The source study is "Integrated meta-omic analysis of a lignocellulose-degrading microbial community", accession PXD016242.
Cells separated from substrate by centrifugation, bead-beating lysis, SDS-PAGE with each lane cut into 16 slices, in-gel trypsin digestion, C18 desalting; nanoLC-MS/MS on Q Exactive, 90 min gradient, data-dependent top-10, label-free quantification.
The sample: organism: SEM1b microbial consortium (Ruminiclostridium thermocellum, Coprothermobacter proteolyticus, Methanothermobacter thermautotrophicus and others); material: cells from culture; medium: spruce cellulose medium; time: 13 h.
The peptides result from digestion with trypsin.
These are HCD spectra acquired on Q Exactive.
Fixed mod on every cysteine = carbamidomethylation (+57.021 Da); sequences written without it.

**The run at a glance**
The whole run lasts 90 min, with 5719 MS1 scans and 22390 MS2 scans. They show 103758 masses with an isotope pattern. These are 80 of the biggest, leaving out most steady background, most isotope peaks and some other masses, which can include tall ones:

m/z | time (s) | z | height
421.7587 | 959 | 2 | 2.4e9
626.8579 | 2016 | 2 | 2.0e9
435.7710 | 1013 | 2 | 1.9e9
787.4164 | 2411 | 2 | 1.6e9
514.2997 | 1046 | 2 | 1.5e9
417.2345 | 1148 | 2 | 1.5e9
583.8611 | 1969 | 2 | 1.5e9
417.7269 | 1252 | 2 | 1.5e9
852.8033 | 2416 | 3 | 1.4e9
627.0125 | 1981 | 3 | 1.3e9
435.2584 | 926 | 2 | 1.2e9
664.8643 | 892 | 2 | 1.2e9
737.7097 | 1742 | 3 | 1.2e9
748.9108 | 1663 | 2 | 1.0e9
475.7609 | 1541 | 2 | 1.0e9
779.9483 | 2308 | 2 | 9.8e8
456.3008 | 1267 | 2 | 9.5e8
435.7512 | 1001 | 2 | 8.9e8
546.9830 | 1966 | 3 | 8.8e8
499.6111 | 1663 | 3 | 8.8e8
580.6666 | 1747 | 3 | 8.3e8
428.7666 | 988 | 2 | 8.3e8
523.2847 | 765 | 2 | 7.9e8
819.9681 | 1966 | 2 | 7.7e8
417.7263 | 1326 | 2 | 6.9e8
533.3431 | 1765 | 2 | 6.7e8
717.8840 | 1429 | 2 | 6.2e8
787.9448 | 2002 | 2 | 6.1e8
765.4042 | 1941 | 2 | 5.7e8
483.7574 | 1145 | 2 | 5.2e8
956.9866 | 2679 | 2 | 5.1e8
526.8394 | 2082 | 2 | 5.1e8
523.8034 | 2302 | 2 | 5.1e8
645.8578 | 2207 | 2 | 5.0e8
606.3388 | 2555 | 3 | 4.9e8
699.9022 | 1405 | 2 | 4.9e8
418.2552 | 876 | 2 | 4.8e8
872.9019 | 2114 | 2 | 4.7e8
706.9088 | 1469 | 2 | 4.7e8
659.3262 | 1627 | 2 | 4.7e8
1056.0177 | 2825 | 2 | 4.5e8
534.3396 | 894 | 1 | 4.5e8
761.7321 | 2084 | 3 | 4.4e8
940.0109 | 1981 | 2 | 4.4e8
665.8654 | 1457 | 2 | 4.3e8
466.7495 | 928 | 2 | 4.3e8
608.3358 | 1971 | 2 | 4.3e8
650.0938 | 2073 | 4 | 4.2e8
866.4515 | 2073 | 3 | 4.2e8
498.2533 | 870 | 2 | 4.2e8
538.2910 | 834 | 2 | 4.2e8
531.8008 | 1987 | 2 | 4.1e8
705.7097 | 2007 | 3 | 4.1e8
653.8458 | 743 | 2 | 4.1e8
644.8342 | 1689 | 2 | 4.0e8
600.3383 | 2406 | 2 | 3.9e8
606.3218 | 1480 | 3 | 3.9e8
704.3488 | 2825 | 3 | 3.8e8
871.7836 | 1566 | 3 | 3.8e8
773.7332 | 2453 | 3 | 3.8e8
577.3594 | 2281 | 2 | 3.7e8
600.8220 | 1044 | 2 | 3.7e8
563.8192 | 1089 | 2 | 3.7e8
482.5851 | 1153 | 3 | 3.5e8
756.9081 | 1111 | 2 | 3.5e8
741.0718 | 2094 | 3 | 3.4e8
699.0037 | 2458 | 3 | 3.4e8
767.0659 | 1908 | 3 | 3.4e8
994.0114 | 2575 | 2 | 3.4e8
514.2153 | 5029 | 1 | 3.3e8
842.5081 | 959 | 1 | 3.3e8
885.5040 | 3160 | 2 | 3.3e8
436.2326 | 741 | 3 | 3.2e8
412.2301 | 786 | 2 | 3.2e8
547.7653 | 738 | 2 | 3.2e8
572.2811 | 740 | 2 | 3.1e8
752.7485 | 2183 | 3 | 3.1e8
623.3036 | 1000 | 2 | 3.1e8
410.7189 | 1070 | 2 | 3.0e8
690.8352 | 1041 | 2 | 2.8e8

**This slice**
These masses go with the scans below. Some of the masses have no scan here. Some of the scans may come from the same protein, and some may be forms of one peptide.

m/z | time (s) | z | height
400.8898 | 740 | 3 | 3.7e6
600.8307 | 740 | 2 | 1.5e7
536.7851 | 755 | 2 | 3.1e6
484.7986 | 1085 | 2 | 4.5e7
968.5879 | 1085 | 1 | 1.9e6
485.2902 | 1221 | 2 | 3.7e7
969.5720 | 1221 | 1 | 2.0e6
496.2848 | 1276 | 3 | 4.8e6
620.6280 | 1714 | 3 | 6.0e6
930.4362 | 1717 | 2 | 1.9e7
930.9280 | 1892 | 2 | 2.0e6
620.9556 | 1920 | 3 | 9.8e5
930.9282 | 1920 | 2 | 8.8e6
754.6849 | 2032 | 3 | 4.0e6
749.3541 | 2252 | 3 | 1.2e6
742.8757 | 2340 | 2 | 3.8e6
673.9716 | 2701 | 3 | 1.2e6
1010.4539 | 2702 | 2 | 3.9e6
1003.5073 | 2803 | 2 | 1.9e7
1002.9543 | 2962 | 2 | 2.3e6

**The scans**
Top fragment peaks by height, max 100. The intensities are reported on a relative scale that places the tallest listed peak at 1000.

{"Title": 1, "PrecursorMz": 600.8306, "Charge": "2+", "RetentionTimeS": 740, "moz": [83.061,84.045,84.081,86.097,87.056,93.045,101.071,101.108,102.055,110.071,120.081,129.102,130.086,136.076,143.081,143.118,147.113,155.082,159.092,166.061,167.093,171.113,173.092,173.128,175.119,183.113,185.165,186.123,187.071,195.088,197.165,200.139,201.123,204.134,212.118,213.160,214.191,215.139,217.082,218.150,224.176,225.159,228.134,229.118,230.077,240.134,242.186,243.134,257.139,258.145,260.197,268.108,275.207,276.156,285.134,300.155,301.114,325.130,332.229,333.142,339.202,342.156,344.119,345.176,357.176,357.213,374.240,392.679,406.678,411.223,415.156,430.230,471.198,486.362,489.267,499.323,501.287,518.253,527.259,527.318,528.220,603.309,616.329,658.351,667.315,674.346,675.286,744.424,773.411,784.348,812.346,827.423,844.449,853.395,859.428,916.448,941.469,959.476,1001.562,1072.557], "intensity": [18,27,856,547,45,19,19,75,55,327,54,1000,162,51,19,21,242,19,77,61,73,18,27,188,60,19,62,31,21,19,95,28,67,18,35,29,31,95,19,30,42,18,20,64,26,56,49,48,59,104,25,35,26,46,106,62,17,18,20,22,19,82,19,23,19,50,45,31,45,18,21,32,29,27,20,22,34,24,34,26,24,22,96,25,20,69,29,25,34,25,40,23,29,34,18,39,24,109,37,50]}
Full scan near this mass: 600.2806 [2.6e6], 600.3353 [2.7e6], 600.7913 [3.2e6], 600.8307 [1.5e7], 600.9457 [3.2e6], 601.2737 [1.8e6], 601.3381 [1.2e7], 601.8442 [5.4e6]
Possible identities:
* KIDAVANDNIK | 99%
Protein: Copper amine oxidase-like domain-containing protein (Cthe_2383, A3DI06, Acetivibrio thermocellus)
Peak identities: 147.113 y1 +K | 260.197 y2 +I | 374.240 y3 +N | 489.267 y4 +D | 603.309 y5 +N | 674.346 y6 +A | 773.411 y7 +V | 844.449 y8 +A | 959.476 y9 +D | 1072.557 y10 +I | 242.186 b2 +KI | 357.213 b3 +D | 527.318 b5 +AV | 827.423 b8 +AND | 941.469 b9 +N | 129.102 y1-H2O | 130.086 y1-NH3 | 224.176 b2-H2O | 225.159 b2-NH3 | 339.202 b3-H2O | 411.223 b4-NH3 | 101.108 a1 | 214.191 a2 | 499.323 a5 | 300.155 int(IDA) | 301.114 int(AND) | 344.119 int(NDN) | 357.176 int(DAVA) | 415.156 int(ANDN) | 84.081 imm K-NH3 | 86.097 imm L/I | 87.056 imm N

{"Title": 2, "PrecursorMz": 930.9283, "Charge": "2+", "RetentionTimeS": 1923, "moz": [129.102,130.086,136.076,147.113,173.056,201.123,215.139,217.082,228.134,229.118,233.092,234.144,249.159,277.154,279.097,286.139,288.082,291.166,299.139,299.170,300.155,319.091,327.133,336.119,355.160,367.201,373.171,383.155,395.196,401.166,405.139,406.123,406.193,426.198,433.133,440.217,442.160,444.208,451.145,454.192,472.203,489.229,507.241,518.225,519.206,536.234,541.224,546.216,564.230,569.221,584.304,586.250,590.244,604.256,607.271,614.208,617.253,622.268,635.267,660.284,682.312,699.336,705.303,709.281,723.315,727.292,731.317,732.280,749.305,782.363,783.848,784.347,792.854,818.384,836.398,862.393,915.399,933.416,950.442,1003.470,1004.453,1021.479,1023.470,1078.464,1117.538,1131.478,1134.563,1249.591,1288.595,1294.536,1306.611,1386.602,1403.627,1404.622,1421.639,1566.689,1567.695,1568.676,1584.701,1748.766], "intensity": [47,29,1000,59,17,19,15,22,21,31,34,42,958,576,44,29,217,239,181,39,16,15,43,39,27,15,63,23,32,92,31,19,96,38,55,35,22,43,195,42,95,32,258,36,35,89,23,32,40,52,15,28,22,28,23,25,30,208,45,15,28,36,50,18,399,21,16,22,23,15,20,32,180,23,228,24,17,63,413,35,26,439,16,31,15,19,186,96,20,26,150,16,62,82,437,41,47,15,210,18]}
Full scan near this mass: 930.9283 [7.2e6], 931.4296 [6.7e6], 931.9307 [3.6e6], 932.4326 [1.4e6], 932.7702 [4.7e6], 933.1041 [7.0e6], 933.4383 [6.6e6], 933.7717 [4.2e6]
Possible identities:
* IYYN(+0.98)GDLANLTDTDGSK | 99%
Protein: Copper amine oxidase-like domain-containing protein (Cthe_2383, A3DI06, Acetivibrio thermocellus)
Peak identities: 147.113 y1 +K | 234.144 y2 +S | 291.166 y3 +G | 406.193 y4 +D | 507.241 y5 +T | 622.268 y6 +D | 723.315 y7 +T | 836.398 y8 +L | 950.442 y9 +N | 1021.479 y10 +A | 1134.563 y11 +L | 1249.591 y12 +D | 1306.611 y13 +G | 1421.639 y14 +N(+0.98) | 1584.701 y15 +Y | 792.854 y15^2 | 277.154 b2 +IY | 440.217 b3 +Y | 727.292 b6 +N(+0.98)GD | 129.102 y1-H2O | 130.086 y1-NH3 | 489.229 y5-H2O | 604.256 y6-H2O | 705.303 y7-H2O | 818.384 y8-H2O | 933.416 y9-NH3 | 1003.470 y10-H2O | 1004.453 y10-NH3 | 1117.538 y11-NH3 | 1288.595 y13-H2O | 1403.627 y14-H2O | 1404.622 y14-NH3 | 1566.689 y15-H2O | 783.848 y15-H2O^2 | 784.347 y15-NH3^2 | 709.281 b6-H2O | 249.159 a2 | 173.056 int(N(+0.98)G) | 201.123 int(DL-CO) | 215.139 int(LT) | 217.082 int(TD) | 228.134 int(NL) | 229.118 int(DL) | 279.097 int(YN(+0.98)) | 286.139 int(GDL) | 288.082 int(N(+0.98)GD) | 299.139 int(YY-CO) | 299.170 int(LAN) | 300.155 int(DLA) | 327.133 int(YY) | 336.119 int(YN(+0.98)G) | 401.166 int(N(+0.98)GDL) | 442.160 int(YYN(+0.98)) | 444.208 int(NLTD) | 451.145 int(YN(+0.98)GD) | 136.076 imm Y | 1567.695 y15-H2O iso1

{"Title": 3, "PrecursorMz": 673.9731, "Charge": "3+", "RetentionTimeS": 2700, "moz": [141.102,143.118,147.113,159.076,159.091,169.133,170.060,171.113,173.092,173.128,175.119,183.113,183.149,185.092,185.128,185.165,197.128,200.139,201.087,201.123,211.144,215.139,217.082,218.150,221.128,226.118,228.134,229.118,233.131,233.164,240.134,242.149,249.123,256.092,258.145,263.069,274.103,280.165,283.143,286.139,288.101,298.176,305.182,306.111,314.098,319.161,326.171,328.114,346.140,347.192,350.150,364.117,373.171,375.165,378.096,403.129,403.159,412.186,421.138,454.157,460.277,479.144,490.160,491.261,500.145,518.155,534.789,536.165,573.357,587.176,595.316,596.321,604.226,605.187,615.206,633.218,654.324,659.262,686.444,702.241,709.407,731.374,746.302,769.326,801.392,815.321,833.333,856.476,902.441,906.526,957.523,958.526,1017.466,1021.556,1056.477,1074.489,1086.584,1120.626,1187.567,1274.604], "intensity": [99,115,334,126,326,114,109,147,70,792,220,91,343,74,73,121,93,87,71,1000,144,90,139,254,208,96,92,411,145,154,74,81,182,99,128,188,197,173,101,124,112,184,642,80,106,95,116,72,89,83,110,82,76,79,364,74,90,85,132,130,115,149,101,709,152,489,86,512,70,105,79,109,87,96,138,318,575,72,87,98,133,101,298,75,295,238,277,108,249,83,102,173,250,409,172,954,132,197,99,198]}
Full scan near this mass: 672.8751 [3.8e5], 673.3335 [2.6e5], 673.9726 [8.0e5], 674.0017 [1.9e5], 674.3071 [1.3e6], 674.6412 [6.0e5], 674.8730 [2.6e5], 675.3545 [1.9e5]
Possible identities:
* GTM(+15.99)DDPISIGDTFYWSAK | 99%
Protein: Copper amine oxidase-like domain-containing protein (Cthe_2383, A3DI06, Acetivibrio thermocellus)
Peak identities: 147.113 y1 +K | 218.150 y2 +A | 305.182 y3 +S | 491.261 y4 +W | 654.324 y5 +Y | 801.392 y6 +F | 902.441 y7 +T | 1017.466 y8 +D | 1074.489 y9 +G | 1187.567 y10 +I | 1274.604 y11 +S | 159.076 b2 +GT | 306.111 b3 +M(+15.99) | 421.138 b4 +D | 536.165 b5 +D | 633.218 b6 +P | 746.302 b7 +I | 833.333 b8 +S | 200.139 y2-H2O | 201.123 y2-NH3 | 1056.477 y9-H2O | 288.101 b3-H2O | 403.129 b4-H2O | 518.155 b5-H2O | 615.206 b6-H2O | 815.321 b8-H2O | 143.118 int(IG-CO) | 171.113 int(IG) | 183.149 int(PI-CO) | 211.144 int(PI) | 217.082 int(DT) | 221.128 int(TF-CO) | 240.134 int(SIG-H2O) | 249.123 int(TF) | 256.092 int(GDT-H2O) | 258.145 int(SIG) | 263.069 int(M(+15.99)D) | 274.103 int(GDT) | 280.165 int(PIS-H2O) | 286.139 int(IGD) | 298.176 int(PIS) | 326.171 int(DPI) | 328.114 int(DDP) | 350.150 int(YW) | 364.117 int(TM(+15.99)D) | 373.171 int(SIGD) | 378.096 int(M(+15.99)DD) | 412.186 int(TFY) | 479.144 int(TM(+15.99)DD) | 159.091 imm W

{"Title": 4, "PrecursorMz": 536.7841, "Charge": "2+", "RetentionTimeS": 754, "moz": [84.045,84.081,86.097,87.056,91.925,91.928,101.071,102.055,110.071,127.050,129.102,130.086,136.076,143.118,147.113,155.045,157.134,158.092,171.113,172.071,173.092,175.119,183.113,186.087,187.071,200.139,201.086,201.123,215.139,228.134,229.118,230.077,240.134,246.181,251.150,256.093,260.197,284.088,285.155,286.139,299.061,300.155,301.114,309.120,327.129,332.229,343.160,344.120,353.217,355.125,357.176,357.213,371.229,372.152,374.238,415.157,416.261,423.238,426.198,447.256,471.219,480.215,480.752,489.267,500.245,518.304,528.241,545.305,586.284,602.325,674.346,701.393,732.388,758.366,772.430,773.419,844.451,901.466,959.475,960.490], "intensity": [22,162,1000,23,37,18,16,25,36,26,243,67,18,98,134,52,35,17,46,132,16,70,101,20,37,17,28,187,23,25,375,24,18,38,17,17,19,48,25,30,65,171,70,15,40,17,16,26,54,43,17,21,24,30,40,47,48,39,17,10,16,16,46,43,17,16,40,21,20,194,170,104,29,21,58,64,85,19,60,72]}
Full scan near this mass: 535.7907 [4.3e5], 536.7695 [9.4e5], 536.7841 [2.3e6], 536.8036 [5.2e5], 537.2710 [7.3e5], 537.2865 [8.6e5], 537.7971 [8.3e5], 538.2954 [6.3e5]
Compared with scan 1, this peptide measures about 128.09 Da lighter. Shared peaks include scan 1's y1, y2, y3, y4, y6, y7, y8 and y9. Moved by the same mass: that scan's b3 to 229.118 (b2 here).
Possible identities:
* IDAVANDNIK | 99%
Protein: Copper amine oxidase-like domain-containing protein (Cthe_2383, A3DI06, Acetivibrio thermocellus)
Peak identities: 147.113 y1 +K | 260.197 y2 +I | 374.238 y3 +N | 489.267 y4 +D | 674.346 y6 +AN | 773.419 y7 +V | 844.451 y8 +A | 959.475 y9 +D | 229.118 b2 +ID | 300.155 b3 +A | 129.102 y1-H2O | 130.086 y1-NH3 | 357.213 y3-NH3 | 586.284 y5-NH3 | 201.123 a2 | 143.118 int(AV-CO) | 158.092 int(AN-CO) | 171.113 int(AV) | 186.087 int(AN) | 187.071 int(DA) | 200.139 int(NI-CO) | 228.134 int(NI) | 230.077 int(ND) | 285.155 int(VAN) | 286.139 int(DAV) | 343.160 int(DNI) | 344.120 int(NDN) | 357.176 int(DAVA) | 415.157 int(ANDN) | 84.081 imm K-NH3 | 86.097 imm L/I | 87.056 imm N
Likely also present: GNEAVGEAAVR (2+, m/z 536.77): 172.071 b2 | 175.119 y1 | 301.114 b3 | 372.152 b4 | 416.261 y4 | 471.219 b5 | 528.241 b6 | 545.305 y5 | 602.325 y6 | 701.393 y7 | 772.430 y8 | 901.466 y9

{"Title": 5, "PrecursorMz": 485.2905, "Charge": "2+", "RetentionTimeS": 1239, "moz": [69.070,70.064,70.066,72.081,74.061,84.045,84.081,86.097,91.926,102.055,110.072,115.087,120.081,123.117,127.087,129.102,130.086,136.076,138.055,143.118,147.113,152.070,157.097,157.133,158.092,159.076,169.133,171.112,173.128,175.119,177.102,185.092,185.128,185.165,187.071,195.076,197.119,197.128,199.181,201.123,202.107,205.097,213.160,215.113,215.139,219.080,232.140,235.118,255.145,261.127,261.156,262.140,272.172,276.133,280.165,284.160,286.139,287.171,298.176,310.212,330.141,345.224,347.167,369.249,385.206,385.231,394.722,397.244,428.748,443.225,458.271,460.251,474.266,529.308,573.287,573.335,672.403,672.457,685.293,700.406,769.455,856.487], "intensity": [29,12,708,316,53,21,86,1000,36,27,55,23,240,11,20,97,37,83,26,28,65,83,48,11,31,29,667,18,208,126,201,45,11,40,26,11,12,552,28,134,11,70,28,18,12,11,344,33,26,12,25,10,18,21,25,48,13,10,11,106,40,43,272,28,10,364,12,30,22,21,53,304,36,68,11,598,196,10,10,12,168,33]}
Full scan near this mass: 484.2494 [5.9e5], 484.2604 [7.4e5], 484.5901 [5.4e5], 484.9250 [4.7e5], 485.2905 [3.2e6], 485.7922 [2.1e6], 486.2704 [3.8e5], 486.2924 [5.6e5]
Possible identities:
* ISPVIIN(+0.98)GR | 99%
Protein: Copper amine oxidase-like domain-containing protein (Cthe_2383, A3DI06, Acetivibrio thermocellus)
Peak identities: 175.119 y1 +R | 232.140 y2 +G | 347.167 y3 +N(+0.98) | 460.251 y4 +I | 573.335 y5 +I | 287.171 y5^2 | 672.403 y6 +V | 769.455 y7 +P | 385.231 y7^2 | 856.487 y8 +S | 428.748 y8^2 | 201.123 b2 +IS | 298.176 b3 +P | 397.244 b4 +V | 158.092 y1-NH3 | 215.113 y2-NH3 | 330.141 y3-NH3 | 443.225 y4-NH3 | 280.165 b3-H2O | 173.128 a2 | 369.249 a4 | 157.097 int(SP-CO) | 169.133 int(PV-CO) | 185.092 int(SP) | 185.165 int(VI-CO) | 197.128 int(PV) | 213.160 int(VI) | 284.160 int(SPV) | 286.139 int(IN(+0.98)G) | 310.212 int(PVI) | 70.066 imm P | 72.081 imm V | 86.097 imm L/I

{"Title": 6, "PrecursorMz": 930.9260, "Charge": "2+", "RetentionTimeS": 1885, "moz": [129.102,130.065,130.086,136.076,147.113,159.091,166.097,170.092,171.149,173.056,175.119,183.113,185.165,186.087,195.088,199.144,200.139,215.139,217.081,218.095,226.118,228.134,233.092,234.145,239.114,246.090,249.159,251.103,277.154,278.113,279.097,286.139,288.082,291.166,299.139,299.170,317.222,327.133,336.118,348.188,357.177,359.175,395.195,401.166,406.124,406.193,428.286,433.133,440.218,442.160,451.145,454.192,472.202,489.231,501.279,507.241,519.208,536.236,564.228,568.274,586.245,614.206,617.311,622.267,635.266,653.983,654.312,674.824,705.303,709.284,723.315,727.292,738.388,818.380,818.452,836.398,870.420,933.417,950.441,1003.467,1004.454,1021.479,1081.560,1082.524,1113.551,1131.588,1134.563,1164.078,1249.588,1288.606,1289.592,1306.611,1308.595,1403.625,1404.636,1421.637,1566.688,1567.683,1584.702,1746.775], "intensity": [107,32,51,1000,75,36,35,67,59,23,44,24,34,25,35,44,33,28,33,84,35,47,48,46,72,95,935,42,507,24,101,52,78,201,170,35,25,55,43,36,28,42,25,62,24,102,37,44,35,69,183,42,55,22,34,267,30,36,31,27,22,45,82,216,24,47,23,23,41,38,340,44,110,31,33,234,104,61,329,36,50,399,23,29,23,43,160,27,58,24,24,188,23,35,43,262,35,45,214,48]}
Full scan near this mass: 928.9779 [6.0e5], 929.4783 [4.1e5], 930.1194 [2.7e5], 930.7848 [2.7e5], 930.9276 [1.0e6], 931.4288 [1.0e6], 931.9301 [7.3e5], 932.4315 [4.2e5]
Same precursor as scan 2. The peaks in common include scan 2's y8, y9, y10, y11, y12, y13, y14 and y15.
Possible identities:
* IYYN(+0.98)GDLANLTDTDGSK | 99%
Protein: Copper amine oxidase-like domain-containing protein (Cthe_2383, A3DI06, Acetivibrio thermocellus)
Peak identities: 147.113 y1 +K | 234.145 y2 +S | 291.166 y3 +G | 406.193 y4 +D | 507.241 y5 +T | 622.267 y6 +D | 723.315 y7 +T | 836.398 y8 +L | 950.441 y9 +N | 1021.479 y10 +A | 1134.563 y11 +L | 1249.588 y12 +D | 1306.611 y13 +G | 1421.637 y14 +N(+0.98) | 1584.702 y15 +Y | 277.154 b2 +IY | 440.218 b3 +Y | 727.292 b6 +N(+0.98)GD | 129.102 y1-H2O | 130.086 y1-NH3 | 489.231 y5-H2O | 705.303 y7-H2O | 818.380 y8-H2O | 933.417 y9-NH3 | 1003.467 y10-H2O | 1004.454 y10-NH3 | 1288.606 y13-H2O | 1289.592 y13-NH3 | 1403.625 y14-H2O | 1566.688 y15-H2O | 1567.683 y15-NH3 | 709.284 b6-H2O | 249.159 a2 | 173.056 int(N(+0.98)G) | 186.087 int(AN) | 200.139 int(NL-CO) | 215.139 int(LT) | 217.081 int(TD) | 228.134 int(NL) | 251.103 int(YN(+0.98)-CO) | 279.097 int(YN(+0.98)) | 286.139 int(GDL) | 288.082 int(N(+0.98)GD) | 299.139 int(YY-CO) | 299.170 int(LAN) | 327.133 int(YY) | 336.118 int(YN(+0.98)G) | 357.177 int(GDLA) | 401.166 int(N(+0.98)GDL) | 442.160 int(YYN(+0.98)) | 451.145 int(YN(+0.98)GD) | 136.076 imm Y | 1404.636 y14-H2O iso1

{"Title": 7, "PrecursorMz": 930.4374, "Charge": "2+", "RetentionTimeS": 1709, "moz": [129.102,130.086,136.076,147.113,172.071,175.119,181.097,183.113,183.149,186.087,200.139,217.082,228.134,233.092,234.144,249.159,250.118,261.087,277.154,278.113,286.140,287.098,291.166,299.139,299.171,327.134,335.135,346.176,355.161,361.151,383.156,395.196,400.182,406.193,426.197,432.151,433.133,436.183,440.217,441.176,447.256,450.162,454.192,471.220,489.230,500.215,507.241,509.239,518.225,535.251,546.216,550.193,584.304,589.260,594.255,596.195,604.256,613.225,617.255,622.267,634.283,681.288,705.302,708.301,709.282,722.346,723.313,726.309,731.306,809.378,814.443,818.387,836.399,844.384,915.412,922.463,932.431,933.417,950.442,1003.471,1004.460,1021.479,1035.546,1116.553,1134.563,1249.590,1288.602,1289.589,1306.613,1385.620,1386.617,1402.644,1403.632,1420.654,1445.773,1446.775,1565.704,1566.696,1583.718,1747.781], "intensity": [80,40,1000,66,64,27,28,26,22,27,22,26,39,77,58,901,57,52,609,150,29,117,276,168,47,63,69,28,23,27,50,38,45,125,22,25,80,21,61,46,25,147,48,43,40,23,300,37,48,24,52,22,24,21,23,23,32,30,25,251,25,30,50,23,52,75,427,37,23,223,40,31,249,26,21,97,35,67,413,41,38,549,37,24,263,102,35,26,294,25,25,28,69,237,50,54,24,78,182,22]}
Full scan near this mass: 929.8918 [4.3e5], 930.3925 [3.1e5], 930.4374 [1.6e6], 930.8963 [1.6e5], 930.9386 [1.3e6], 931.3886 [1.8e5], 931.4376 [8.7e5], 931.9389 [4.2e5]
Against scan 6, this peptide measures about 0.98 Da lighter. Shared peaks include that scan's y6, y7, y8, y9, y10, y11, y12 and y13. Moved by the same mass: that scan's b6 to 726.309, y14 to 1420.654, y15 to 1583.718.
Possible identities:
* IYYNGDLANLTDTDGSK | 99%
Protein: Copper amine oxidase-like domain-containing protein (Cthe_2383, A3DI06, Acetivibrio thermocellus)
Peak identities: 147.113 y1 +K | 234.144 y2 +S | 291.166 y3 +G | 406.193 y4 +D | 507.241 y5 +T | 622.267 y6 +D | 723.313 y7 +T | 836.399 y8 +L | 950.442 y9 +N | 1021.479 y10 +A | 1134.563 y11 +L | 1249.590 y12 +D | 1306.613 y13 +G | 1420.654 y14 +N | 1583.718 y15 +Y | 277.154 b2 +IY | 440.217 b3 +Y | 726.309 b6 +NGD | 129.102 y1-H2O | 130.086 y1-NH3 | 489.230 y5-H2O | 604.256 y6-H2O | 705.302 y7-H2O | 818.387 y8-H2O | 932.431 y9-H2O | 933.417 y9-NH3 | 1003.471 y10-H2O | 1004.460 y10-NH3 | 1116.553 y11-H2O | 1288.602 y13-H2O | 1289.589 y13-NH3 | 1402.644 y14-H2O | 1403.632 y14-NH3 | 1565.704 y15-H2O | 1566.696 y15-NH3 | 594.255 b5-NH3 | 708.301 b6-H2O | 709.282 b6-NH3 | 249.159 a2 | 172.071 int(NG) | 186.087 int(AN) | 200.139 int(NL-CO) | 217.082 int(TD) | 228.134 int(NL) | 250.118 int(YN-CO) | 278.113 int(YN) | 286.140 int(GDL) | 287.098 int(NGD) | 299.139 int(YY-CO) | 299.171 int(LAN) | 327.134 int(YY) | 335.135 int(YNG) | 400.182 int(NGDL) | 441.176 int(YYN) | 450.162 int(YNGD) | 136.076 imm Y

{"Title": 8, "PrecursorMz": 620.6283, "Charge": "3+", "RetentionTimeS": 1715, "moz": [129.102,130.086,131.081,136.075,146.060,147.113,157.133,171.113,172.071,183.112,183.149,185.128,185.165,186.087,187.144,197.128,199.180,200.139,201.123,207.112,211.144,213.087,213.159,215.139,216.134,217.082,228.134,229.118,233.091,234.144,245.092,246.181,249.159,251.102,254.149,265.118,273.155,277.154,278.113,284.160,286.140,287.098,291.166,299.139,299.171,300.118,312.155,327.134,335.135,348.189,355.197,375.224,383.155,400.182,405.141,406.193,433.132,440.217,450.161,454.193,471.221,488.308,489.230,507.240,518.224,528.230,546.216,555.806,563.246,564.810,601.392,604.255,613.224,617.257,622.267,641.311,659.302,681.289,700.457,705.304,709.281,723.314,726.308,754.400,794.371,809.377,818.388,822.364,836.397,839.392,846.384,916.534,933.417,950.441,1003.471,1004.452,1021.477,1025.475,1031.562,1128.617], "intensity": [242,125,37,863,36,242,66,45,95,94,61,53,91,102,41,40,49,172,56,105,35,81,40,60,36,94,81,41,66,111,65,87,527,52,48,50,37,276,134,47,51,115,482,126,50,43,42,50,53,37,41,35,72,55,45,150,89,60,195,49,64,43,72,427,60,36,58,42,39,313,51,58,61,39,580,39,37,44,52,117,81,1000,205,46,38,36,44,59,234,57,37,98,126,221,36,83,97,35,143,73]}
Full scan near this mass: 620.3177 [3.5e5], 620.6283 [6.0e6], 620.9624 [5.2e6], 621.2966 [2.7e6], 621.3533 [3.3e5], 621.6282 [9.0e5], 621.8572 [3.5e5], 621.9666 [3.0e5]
The same neutral mass as scan 7, in a different charge state and at about the same time. Recurring here: scan 7's y3, y4, y5, y6, y7, y8, y9 and y10.
Possible identities:
* IYYNGDLANLTDTDGSK | 99%
Protein: Copper amine oxidase-like domain-containing protein (Cthe_2383, A3DI06, Acetivibrio thermocellus)
Peak identities: 147.113 y1 +K | 234.144 y2 +S | 291.166 y3 +G | 406.193 y4 +D | 507.240 y5 +T | 622.267 y6 +D | 723.314 y7 +T | 836.397 y8 +L | 950.441 y9 +N | 1021.477 y10 +A | 277.154 b2 +IY | 440.217 b3 +Y | 726.308 b6 +NGD | 839.392 b7 +L | 129.102 y1-H2O | 130.086 y1-NH3 | 216.134 y2-H2O | 273.155 y3-H2O | 489.230 y5-H2O | 604.255 y6-H2O | 705.304 y7-H2O | 818.388 y8-H2O | 933.417 y9-NH3 | 1003.471 y10-H2O | 1004.452 y10-NH3 | 709.281 b6-NH3 | 822.364 b7-NH3 | 249.159 a2 | 157.133 int(LA-CO) | 172.071 int(NG) | 185.128 int(LA) | 186.087 int(AN) | 187.144 int(LT-CO) | 197.128 int(LT-H2O) | 200.139 int(NL-CO) | 201.123 int(DL-CO) | 215.139 int(LT) | 217.082 int(TD) | 228.134 int(NL) | 229.118 int(DL) | 278.113 int(YN) | 286.140 int(GDL) | 287.098 int(NGD) | 299.139 int(YY-CO) | 299.171 int(LAN) | 327.134 int(YY) | 335.135 int(YNG) | 400.182 int(NGDL) | 450.161 int(YNGD) | 136.075 imm Y

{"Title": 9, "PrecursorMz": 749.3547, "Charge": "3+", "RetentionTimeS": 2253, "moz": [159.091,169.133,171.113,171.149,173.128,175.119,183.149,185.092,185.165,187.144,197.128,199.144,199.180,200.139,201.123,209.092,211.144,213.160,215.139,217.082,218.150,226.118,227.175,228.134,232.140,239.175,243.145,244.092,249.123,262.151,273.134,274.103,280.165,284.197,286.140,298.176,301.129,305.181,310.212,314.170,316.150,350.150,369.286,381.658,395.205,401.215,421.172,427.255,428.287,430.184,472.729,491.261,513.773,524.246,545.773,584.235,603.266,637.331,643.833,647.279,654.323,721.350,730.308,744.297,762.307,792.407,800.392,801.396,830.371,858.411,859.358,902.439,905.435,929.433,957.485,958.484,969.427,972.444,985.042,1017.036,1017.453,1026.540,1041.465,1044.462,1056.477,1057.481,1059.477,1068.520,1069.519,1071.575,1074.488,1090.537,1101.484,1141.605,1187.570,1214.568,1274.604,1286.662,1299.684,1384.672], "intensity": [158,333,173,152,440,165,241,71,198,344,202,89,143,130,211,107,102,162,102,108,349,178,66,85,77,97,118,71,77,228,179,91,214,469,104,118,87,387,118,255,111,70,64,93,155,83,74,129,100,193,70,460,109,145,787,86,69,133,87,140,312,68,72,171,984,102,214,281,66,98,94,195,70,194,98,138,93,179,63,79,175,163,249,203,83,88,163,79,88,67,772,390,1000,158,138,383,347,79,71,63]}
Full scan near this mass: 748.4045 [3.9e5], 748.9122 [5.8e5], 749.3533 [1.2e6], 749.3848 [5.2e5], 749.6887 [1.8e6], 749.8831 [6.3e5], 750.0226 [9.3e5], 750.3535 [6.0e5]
Compared with scan 3, the neutral mass is about 226.14 Da heavier. Recurring here: scan 3's y3, y4, y5, y6, y7, y9, y10 and y11. Moved by the same mass: that scan's b4 to 647.279 (b6 here), b5 to 762.307 (b7 here), b6 to 859.358 (b8 here), b7 to 972.444 (b9 here), b8 to 1059.477 (b10 here).
Possible identities:
* NKGTMDDPISIGDTFYWSAK | 99%
Protein: Copper amine oxidase-like domain-containing protein (Cthe_2383, A3DI06, Acetivibrio thermocellus)
Peak identities: 218.150 y2 +AK | 305.181 y3 +S | 491.261 y4 +W | 654.323 y5 +Y | 801.396 y6 +F | 902.439 y7 +T | 1074.488 y9 +GD | 1187.570 y10 +I | 1274.604 y11 +S | 800.392 y14^2 +DPI | 243.145 b2 +NK | 401.215 b4 +GT | 647.279 b6 +MD | 762.307 b7 +D | 381.658 b7^2 | 859.358 b8 +P | 430.184 b8^2 | 972.444 b9 +I | 1059.477 b10 +S | 200.139 y2-H2O | 201.123 y2-NH3 | 1056.477 y9-H2O | 226.118 b2-NH3 | 744.297 b7-H2O | 1041.465 b10-H2O | 274.103 int(GDT) | 280.165 int(PIS-H2O) | 286.140 int(IGD) | 298.176 int(PIS) | 421.172 int(GDTF) | 159.091 imm W | 1057.481 y9-H2O iso1

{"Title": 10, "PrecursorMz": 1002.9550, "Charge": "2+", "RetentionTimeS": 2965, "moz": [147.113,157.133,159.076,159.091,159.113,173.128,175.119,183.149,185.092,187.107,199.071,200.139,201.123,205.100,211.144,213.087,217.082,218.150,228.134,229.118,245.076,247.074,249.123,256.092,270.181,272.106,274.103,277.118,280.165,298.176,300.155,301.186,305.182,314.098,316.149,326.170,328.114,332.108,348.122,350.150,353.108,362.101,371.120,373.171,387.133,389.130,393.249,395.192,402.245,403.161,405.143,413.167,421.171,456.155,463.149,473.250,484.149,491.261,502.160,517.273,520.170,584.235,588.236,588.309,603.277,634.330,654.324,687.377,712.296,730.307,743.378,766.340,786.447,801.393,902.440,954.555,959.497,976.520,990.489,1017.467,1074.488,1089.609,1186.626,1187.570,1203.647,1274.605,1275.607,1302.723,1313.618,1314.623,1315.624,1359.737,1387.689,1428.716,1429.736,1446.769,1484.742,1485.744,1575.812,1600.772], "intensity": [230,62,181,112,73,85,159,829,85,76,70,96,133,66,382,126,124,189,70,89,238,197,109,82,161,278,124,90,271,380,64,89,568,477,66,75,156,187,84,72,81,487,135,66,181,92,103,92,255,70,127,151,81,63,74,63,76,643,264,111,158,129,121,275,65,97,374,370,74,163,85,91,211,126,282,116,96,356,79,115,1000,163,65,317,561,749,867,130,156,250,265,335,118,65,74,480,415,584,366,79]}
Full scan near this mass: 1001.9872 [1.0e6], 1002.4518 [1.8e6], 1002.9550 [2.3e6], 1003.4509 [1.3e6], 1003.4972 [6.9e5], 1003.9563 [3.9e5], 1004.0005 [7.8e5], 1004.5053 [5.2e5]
Possible identities:
* GTMDDPISIGDTFYWSAK as its M+1 isotope | 99%
Protein: Copper amine oxidase-like domain-containing protein (Cthe_2383, A3DI06, Acetivibrio thermocellus)
Peak identities: 147.113 y1 +K | 218.150 y2 +A | 305.182 y3 +S | 491.261 y4 +W | 654.324 y5 +Y | 801.393 y6 +F | 902.440 y7 +T | 1017.467 y8 +D | 1074.488 y9 +G | 1187.570 y10 +I | 1274.605 y11 +S | 1387.689 y12 +I | 1484.742 y13 +P | 159.076 b2 +GT | 405.143 b4 +MD | 520.170 b5 +D | 730.307 b7 +PI | 200.139 y2-H2O | 201.123 y2-NH3 | 473.250 y4-H2O | 272.106 b3-H2O | 387.133 b4-H2O | 502.160 b5-H2O | 712.296 b7-H2O | 256.092 int(GDT-H2O) | 274.103 int(GDT) | 280.165 int(PIS-H2O) | 298.176 int(PIS) | 326.170 int(DPI) | 328.114 int(DDP) | 348.122 int(TMD) | 362.101 int(MDD) | 373.171 int(SIGD) | 421.171 int(GDTF) | 463.149 int(TMDD) | 159.091 imm W | 1275.607 y11 iso1 | 1485.744 y13 iso1

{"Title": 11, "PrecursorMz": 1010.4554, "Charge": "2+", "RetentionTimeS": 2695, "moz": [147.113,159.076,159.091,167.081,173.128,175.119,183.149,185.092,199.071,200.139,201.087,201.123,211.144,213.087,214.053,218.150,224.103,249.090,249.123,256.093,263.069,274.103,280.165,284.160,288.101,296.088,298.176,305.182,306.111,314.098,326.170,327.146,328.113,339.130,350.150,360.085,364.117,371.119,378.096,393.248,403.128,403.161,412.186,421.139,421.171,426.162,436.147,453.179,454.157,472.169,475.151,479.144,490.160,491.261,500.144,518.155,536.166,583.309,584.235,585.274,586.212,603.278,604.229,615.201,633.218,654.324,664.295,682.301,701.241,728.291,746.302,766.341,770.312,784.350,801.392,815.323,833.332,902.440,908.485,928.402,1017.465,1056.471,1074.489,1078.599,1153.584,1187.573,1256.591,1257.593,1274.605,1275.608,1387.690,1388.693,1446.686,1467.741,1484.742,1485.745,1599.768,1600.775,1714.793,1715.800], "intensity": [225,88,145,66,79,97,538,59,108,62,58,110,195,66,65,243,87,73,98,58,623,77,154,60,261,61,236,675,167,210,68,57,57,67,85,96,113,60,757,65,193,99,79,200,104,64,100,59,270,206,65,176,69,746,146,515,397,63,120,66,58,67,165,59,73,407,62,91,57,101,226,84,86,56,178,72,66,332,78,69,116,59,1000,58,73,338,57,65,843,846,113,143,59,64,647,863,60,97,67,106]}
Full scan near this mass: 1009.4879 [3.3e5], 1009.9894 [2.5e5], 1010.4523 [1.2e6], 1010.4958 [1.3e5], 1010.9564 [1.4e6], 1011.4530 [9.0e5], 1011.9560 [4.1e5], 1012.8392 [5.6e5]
Same neutral mass as scan 3, in a different charge state and at about the same time. The peaks in common include that scan's y4, y5, y6, y7, y8, y9, y10 and y11.
Possible identities:
* GTM(+15.99)DDPISIGDTFYWSAK | 99%
Protein: Copper amine oxidase-like domain-containing protein (Cthe_2383, A3DI06, Acetivibrio thermocellus)
Peak identities: 147.113 y1 +K | 218.150 y2 +A | 305.182 y3 +S | 491.261 y4 +W | 654.324 y5 +Y | 801.392 y6 +F | 902.440 y7 +T | 1017.465 y8 +D | 1074.489 y9 +G | 1187.573 y10 +I | 1274.605 y11 +S | 1387.690 y12 +I | 1484.742 y13 +P | 1599.768 y14 +D | 1714.793 y15 +D | 159.076 b2 +GT | 306.111 b3 +M(+15.99) | 421.139 b4 +D | 536.166 b5 +D | 633.218 b6 +P | 746.302 b7 +I | 833.332 b8 +S | 200.139 y2-H2O | 201.123 y2-NH3 | 1056.471 y9-H2O | 1256.591 y11-H2O | 288.101 b3-H2O | 403.128 b4-H2O | 472.169 b5-CH4SO | 518.155 b5-H2O | 682.301 b7-CH4SO | 728.291 b7-H2O | 815.323 b8-H2O | 928.402 b9-H2O | 183.149 int(PI-CO) | 185.092 int(DP-CO) | 211.144 int(PI) | 213.087 int(DP) | 249.090 int(TM(+15.99)) | 249.123 int(TF) | 256.093 int(GDT-H2O) | 263.069 int(M(+15.99)D) | 274.103 int(GDT) | 280.165 int(PIS-H2O) | 298.176 int(PIS) | 326.170 int(DPI) | 328.113 int(DDP) | 350.150 int(YW) | 364.117 int(TM(+15.99)D) | 378.096 int(M(+15.99)DD) | 412.186 int(TFY) | 421.171 int(GDTF) | 475.151 int(M(+15.99)DDP) | 479.144 int(TM(+15.99)DD) | 583.309 int(PISIGD) | 159.091 imm W | 1257.593 y11-H2O iso1 | 1275.608 y11 iso1 | 1388.693 y12 iso1 | 1485.745 y13 iso1 | 1600.775 y14 iso1 | 1715.800 y15 iso1

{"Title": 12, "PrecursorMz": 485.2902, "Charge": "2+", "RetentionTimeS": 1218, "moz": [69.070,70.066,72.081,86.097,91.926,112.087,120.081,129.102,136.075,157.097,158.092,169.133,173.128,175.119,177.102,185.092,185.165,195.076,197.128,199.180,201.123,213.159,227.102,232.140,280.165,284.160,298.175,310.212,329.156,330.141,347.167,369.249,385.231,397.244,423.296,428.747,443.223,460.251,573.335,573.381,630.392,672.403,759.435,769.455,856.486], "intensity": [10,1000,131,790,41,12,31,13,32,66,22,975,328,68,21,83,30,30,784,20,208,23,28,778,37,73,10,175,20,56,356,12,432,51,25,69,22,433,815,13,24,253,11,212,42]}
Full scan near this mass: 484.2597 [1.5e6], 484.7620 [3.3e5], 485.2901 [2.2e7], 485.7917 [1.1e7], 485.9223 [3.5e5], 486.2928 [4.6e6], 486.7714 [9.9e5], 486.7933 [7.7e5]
The same precursor as scan 5 and at about the same time. Shared peaks include scan 5's y3, y4, y5, y6, y7, y7^2, y8 and y8^2.
Possible identities:
* ISPVIIN(+0.98)GR | 99%
Protein: Copper amine oxidase-like domain-containing protein (Cthe_2383, A3DI06, Acetivibrio thermocellus)
Peak identities: 175.119 y1 +R | 232.140 y2 +G | 347.167 y3 +N(+0.98) | 460.251 y4 +I | 573.335 y5 +I | 672.403 y6 +V | 769.455 y7 +P | 385.231 y7^2 | 856.486 y8 +S | 428.747 y8^2 | 201.123 b2 +IS | 298.175 b3 +P | 397.244 b4 +V | 158.092 y1-NH3 | 329.156 y3-H2O | 330.141 y3-NH3 | 443.223 y4-NH3 | 280.165 b3-H2O | 173.128 a2 | 369.249 a4 | 157.097 int(SP-CO) | 169.133 int(PV-CO) | 185.092 int(SP) | 185.165 int(VI-CO) | 197.128 int(PV) | 213.159 int(VI) | 284.160 int(SPV) | 310.212 int(PVI) | 423.296 int(PVII) | 70.066 imm P | 72.081 imm V | 86.097 imm L/I | 112.087 imm R-NH3

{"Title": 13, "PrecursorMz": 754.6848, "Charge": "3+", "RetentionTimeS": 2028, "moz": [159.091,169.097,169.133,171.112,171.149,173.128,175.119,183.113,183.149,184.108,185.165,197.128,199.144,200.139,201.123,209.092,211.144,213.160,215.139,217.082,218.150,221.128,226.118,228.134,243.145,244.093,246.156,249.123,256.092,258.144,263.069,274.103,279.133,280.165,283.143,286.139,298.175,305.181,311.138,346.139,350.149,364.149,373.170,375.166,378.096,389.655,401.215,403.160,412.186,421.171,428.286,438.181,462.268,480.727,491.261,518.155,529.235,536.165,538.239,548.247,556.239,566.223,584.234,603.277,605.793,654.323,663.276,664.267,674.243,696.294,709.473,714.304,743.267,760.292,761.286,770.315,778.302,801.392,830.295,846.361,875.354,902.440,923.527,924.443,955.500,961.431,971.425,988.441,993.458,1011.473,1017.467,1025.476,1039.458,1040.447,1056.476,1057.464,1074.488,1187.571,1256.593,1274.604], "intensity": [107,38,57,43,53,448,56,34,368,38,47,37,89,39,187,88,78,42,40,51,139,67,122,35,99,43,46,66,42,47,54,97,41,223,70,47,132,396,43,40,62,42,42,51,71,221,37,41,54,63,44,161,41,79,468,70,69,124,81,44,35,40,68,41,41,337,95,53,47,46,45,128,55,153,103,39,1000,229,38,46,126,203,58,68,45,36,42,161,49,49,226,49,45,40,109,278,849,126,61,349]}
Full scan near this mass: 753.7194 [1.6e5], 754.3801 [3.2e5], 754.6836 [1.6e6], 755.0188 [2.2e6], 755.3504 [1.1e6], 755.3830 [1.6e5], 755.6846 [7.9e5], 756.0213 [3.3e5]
Relative to scan 9, the neutral mass is about 15.99 Da heavier. Recurring here: scan 9's y3, y4, y5, y6, y7, y9, y10 and y11. Moved by the same mass, divided by the ion's charge: scan 9's b6 to 663.276, b7 to 778.302, b7^2 to 389.655, b8 to 875.354, b8^2 to 438.181.
Possible identities:
* NKGTM(+15.99)DDPISIGDTFYWSAK | 99%
Protein: Copper amine oxidase-like domain-containing protein (Cthe_2383, A3DI06, Acetivibrio thermocellus)
Peak identities: 218.150 y2 +AK | 305.181 y3 +S | 491.261 y4 +W | 654.323 y5 +Y | 801.392 y6 +F | 902.440 y7 +T | 1017.467 y8 +D | 1074.488 y9 +G | 1187.571 y10 +I | 1274.604 y11 +S | 243.145 b2 +NK | 401.215 b4 +GT | 548.247 b5 +M(+15.99) | 663.276 b6 +D | 778.302 b7 +D | 389.655 b7^2 | 875.354 b8 +P | 438.181 b8^2 | 988.441 b9 +I | 538.239 b10^2 +S | 200.139 y2-H2O | 201.123 y2-NH3 | 1056.476 y9-H2O | 1256.593 y11-H2O | 226.118 b2-NH3 | 714.304 b7-CH4SO | 760.292 b7-H2O | 924.443 b9-CH4SO | 1011.473 b10-CH4SO | 1057.464 b10-H2O | 529.235 b10-H2O^2 | 171.112 int(IG) | 183.149 int(PI-CO) | 211.144 int(PI) | 217.082 int(DT) | 221.128 int(TF-CO) | 249.123 int(TF) | 256.092 int(GDT-H2O) | 258.144 int(SIG) | 263.069 int(M(+15.99)D) | 274.103 int(GDT) | 280.165 int(PIS-H2O) | 283.143 int(FY-CO) | 286.139 int(IGD) | 298.175 int(PIS) | 311.138 int(FY) | 346.139 int(DTF-H2O) | 350.149 int(YW) | 364.149 int(DTF) | 373.170 int(SIGD) | 378.096 int(M(+15.99)DD) | 412.186 int(TFY) | 421.171 int(GDTF) | 159.091 imm W

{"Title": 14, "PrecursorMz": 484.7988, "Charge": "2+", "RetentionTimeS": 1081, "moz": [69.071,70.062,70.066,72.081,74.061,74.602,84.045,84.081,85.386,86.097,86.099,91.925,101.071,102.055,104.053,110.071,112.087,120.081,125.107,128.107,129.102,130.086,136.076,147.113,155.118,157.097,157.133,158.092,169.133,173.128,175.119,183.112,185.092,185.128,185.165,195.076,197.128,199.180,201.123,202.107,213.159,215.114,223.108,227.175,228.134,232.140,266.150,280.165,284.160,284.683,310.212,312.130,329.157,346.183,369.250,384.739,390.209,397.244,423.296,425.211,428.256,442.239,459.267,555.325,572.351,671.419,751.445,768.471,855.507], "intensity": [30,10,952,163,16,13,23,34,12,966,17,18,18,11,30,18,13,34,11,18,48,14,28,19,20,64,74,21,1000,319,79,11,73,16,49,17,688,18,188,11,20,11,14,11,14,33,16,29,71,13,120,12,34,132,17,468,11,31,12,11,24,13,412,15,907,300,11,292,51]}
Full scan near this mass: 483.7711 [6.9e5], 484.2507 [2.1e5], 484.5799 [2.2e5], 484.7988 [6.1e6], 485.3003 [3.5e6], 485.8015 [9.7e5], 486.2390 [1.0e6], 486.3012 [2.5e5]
Compared with scan 12, this peptide measures about 0.98 Da lighter. Shared peaks include that scan's b2, b4, y1 and y2. Moved by the same mass: scan 12's y3 to 346.183, y4 to 459.267, y5 to 572.351, y6 to 671.419, y7 to 768.471.
Possible identities:
* ISPVIINGR | 99%
Protein: Copper amine oxidase-like domain-containing protein (Cthe_2383, A3DI06, Acetivibrio thermocellus)
Peak identities: 175.119 y1 +R | 232.140 y2 +G | 346.183 y3 +N | 459.267 y4 +I | 572.351 y5 +I | 671.419 y6 +V | 768.471 y7 +P | 384.739 y7^2 | 855.507 y8 +S | 428.256 y8^2 | 201.123 b2 +IS | 397.244 b4 +PV | 158.092 y1-NH3 | 215.114 y2-NH3 | 329.157 y3-NH3 | 442.239 y4-NH3 | 555.325 y5-NH3 | 751.445 y7-NH3 | 183.112 b2-H2O | 280.165 b3-H2O | 173.128 a2 | 369.250 a4 | 157.097 int(SP-CO) | 169.133 int(PV-CO) | 185.092 int(SP) | 185.165 int(VI-CO) | 197.128 int(PV) | 199.180 int(II-CO) | 213.159 int(VI) | 227.175 int(II) | 228.134 int(IN) | 266.150 int(SPV-H2O) | 284.160 int(SPV) | 310.212 int(PVI) | 423.296 int(PVII) | 70.066 imm P | 72.081 imm V | 86.097 imm L/I | 112.087 imm R-NH3

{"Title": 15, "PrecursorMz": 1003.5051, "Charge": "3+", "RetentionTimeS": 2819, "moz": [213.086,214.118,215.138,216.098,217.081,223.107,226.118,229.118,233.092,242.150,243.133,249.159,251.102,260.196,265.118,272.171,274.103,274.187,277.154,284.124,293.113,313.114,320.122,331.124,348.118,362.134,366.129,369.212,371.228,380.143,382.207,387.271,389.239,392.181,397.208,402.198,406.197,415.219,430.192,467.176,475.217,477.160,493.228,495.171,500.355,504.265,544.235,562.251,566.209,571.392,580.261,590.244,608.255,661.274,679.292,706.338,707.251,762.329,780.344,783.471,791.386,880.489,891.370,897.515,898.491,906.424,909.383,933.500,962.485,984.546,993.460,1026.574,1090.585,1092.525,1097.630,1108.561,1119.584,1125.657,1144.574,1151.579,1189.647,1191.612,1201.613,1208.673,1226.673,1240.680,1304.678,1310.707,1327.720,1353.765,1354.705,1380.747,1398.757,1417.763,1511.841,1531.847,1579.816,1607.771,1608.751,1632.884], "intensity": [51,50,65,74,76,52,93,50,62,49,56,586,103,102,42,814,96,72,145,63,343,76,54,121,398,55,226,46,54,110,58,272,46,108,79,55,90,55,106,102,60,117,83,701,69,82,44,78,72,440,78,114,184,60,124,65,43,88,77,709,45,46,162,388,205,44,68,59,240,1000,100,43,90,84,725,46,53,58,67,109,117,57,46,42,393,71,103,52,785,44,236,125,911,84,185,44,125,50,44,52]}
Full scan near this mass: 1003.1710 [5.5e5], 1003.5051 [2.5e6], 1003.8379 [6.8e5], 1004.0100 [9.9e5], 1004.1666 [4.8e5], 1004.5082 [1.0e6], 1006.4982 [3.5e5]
Possible identities:
* YIDTNVSADYSFTLLDVKPM(+15.99)TIDEIK as its M+1 isotope | 80%
* YIDTN(+0.98)VSADYSFTLLDVKPM(+15.99)TIDEIK | 5%
Deamidation and a 13C precursor both add about 1 Da.
Protein: Copper amine oxidase-like domain-containing protein (Cthe_2383, A3DI06, Acetivibrio thermocellus)
Peak identities (first sequence): 260.196 y2 +IK | 389.239 y3 +E | 504.265 y4 +D | 962.485 y8 | 1090.585 y9 +K | 1189.647 y10 +V | 1304.678 y11 +D | 1417.763 y12 +L | 933.500 y16^2 | 1151.579 y20^2 | 277.154 b2 +YI | 392.181 b3 +D | 493.228 b4 +T | 706.338 b6 +NV | 371.228 y3-H2O | 898.491 y8-CH4SO | 1125.657 y10-CH4SO | 1240.680 y11-CH4SO | 1353.765 y12-CH4SO | 1119.584 y20-CH4SO^2 | 475.217 b4-H2O | 590.244 b5-NH3 | 249.159 a2

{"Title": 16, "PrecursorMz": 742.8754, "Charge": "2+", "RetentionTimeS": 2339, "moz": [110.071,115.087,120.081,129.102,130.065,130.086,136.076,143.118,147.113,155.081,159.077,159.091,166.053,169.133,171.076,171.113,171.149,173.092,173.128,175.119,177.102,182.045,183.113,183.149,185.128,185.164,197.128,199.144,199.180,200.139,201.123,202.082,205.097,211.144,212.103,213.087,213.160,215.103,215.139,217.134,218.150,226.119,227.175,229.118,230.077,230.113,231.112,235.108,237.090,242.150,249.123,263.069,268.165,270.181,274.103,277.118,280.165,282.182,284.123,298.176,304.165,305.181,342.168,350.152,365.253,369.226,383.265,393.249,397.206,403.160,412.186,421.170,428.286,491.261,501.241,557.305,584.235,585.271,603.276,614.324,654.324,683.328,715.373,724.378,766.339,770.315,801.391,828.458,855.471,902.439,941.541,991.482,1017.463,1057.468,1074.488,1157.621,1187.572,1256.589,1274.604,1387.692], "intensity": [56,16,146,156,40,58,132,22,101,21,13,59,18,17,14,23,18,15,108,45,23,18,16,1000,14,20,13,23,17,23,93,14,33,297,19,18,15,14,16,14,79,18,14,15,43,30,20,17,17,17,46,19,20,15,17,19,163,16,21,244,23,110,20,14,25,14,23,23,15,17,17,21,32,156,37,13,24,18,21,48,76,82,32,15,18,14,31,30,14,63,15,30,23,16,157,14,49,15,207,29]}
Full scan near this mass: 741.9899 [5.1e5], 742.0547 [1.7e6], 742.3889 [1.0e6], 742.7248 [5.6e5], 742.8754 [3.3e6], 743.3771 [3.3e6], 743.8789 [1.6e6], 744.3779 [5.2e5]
Compared with scan 9, the neutral mass is about 761.31 Da lighter. The peaks in common include scan 9's y3, y4, y5, y6, y7, y9, y10 and y11. Shifted by that mass: that scan's b9 to 211.144 (b2 here), b10 to 298.176 (b3 here).
Possible identities:
* PISIGDTFYWSAK | 99%
Protein: Copper amine oxidase-like domain-containing protein (Cthe_2383, A3DI06, Acetivibrio thermocellus)
Peak identities: 147.113 y1 +K | 218.150 y2 +A | 305.181 y3 +S | 491.261 y4 +W | 654.324 y5 +Y | 801.391 y6 +F | 902.439 y7 +T | 1017.463 y8 +D | 1074.488 y9 +G | 1187.572 y10 +I | 1274.604 y11 +S | 1387.692 y12 +I | 211.144 b2 +PI | 298.176 b3 +S | 129.102 y1-H2O | 130.086 y1-NH3 | 200.139 y2-H2O | 201.123 y2-NH3 | 1057.468 y9-NH3 | 1256.589 y11-H2O | 280.165 b3-H2O | 393.249 b4-H2O | 183.149 a2 | 270.181 a3 | 143.118 int(IG-CO) | 159.077 int(SA) | 171.113 int(IG) | 231.112 int(TF-H2O) | 249.123 int(TF) | 274.103 int(GDT) | 350.152 int(YW) | 412.186 int(TFY) | 421.170 int(GDTF) | 120.081 imm F | 136.076 imm Y | 159.091 imm W

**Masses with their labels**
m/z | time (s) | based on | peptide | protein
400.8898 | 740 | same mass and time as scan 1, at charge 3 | KIDAVANDNIK | Copper amine oxidase-like domain-containing protein (A3DI06)
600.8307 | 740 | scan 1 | KIDAVANDNIK | Copper amine oxidase-like domain-containing protein (A3DI06)
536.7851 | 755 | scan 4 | IDAVANDNIK | Copper amine oxidase-like domain-containing protein (A3DI06)
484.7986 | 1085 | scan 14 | ISPVIINGR | Copper amine oxidase-like domain-containing protein (A3DI06)
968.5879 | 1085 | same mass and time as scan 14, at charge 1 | ISPVIINGR | Copper amine oxidase-like domain-containing protein (A3DI06)
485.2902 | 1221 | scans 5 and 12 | ISPVIIN(+0.98)GR | Copper amine oxidase-like domain-containing protein (A3DI06)
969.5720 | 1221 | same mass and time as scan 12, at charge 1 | ISPVIIN(+0.98)GR | Copper amine oxidase-like domain-containing protein (A3DI06)
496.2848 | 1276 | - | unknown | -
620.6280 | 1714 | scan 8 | IYYNGDLANLTDTDGSK | Copper amine oxidase-like domain-containing protein (A3DI06)
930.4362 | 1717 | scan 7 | IYYNGDLANLTDTDGSK | Copper amine oxidase-like domain-containing protein (A3DI06)
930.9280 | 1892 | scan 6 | IYYN(+0.98)GDLANLTDTDGSK | Copper amine oxidase-like domain-containing protein (A3DI06)
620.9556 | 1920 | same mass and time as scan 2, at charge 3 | IYYN(+0.98)GDLANLTDTDGSK | Copper amine oxidase-like domain-containing protein (A3DI06)
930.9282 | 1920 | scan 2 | IYYN(+0.98)GDLANLTDTDGSK | Copper amine oxidase-like domain-containing protein (A3DI06)
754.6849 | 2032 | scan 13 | NKGTM(+15.99)DDPISIGDTFYWSAK | Copper amine oxidase-like domain-containing protein (A3DI06)
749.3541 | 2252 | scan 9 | NKGTMDDPISIGDTFYWSAK | Copper amine oxidase-like domain-containing protein (A3DI06)
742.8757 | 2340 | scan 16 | PISIGDTFYWSAK | Copper amine oxidase-like domain-containing protein (A3DI06)
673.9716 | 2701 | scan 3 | GTM(+15.99)DDPISIGDTFYWSAK | Copper amine oxidase-like domain-containing protein (A3DI06)
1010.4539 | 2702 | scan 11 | GTM(+15.99)DDPISIGDTFYWSAK | Copper amine oxidase-like domain-containing protein (A3DI06)
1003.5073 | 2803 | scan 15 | YIDTNVSADYSFTLLDVKPM(+15.99)TIDEIK as its M+1 isotope (uncertain) | Copper amine oxidase-like domain-containing protein (A3DI06)
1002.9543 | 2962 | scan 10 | GTMDDPISIGDTFYWSAK as its M+1 isotope | Copper amine oxidase-like domain-containing protein (A3DI06)

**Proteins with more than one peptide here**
- Scans 1, 2, 3, 4, 5, 6, 7, 8, 9, 10, 11, 12, 13, 14, 15 and 16: 8 peptides of Copper amine oxidase-like domain-containing protein (Cthe_2383, A3DI06, Acetivibrio thermocellus). These scans cover residues 33-69, 126-145 and 148-173 of its 304 residues.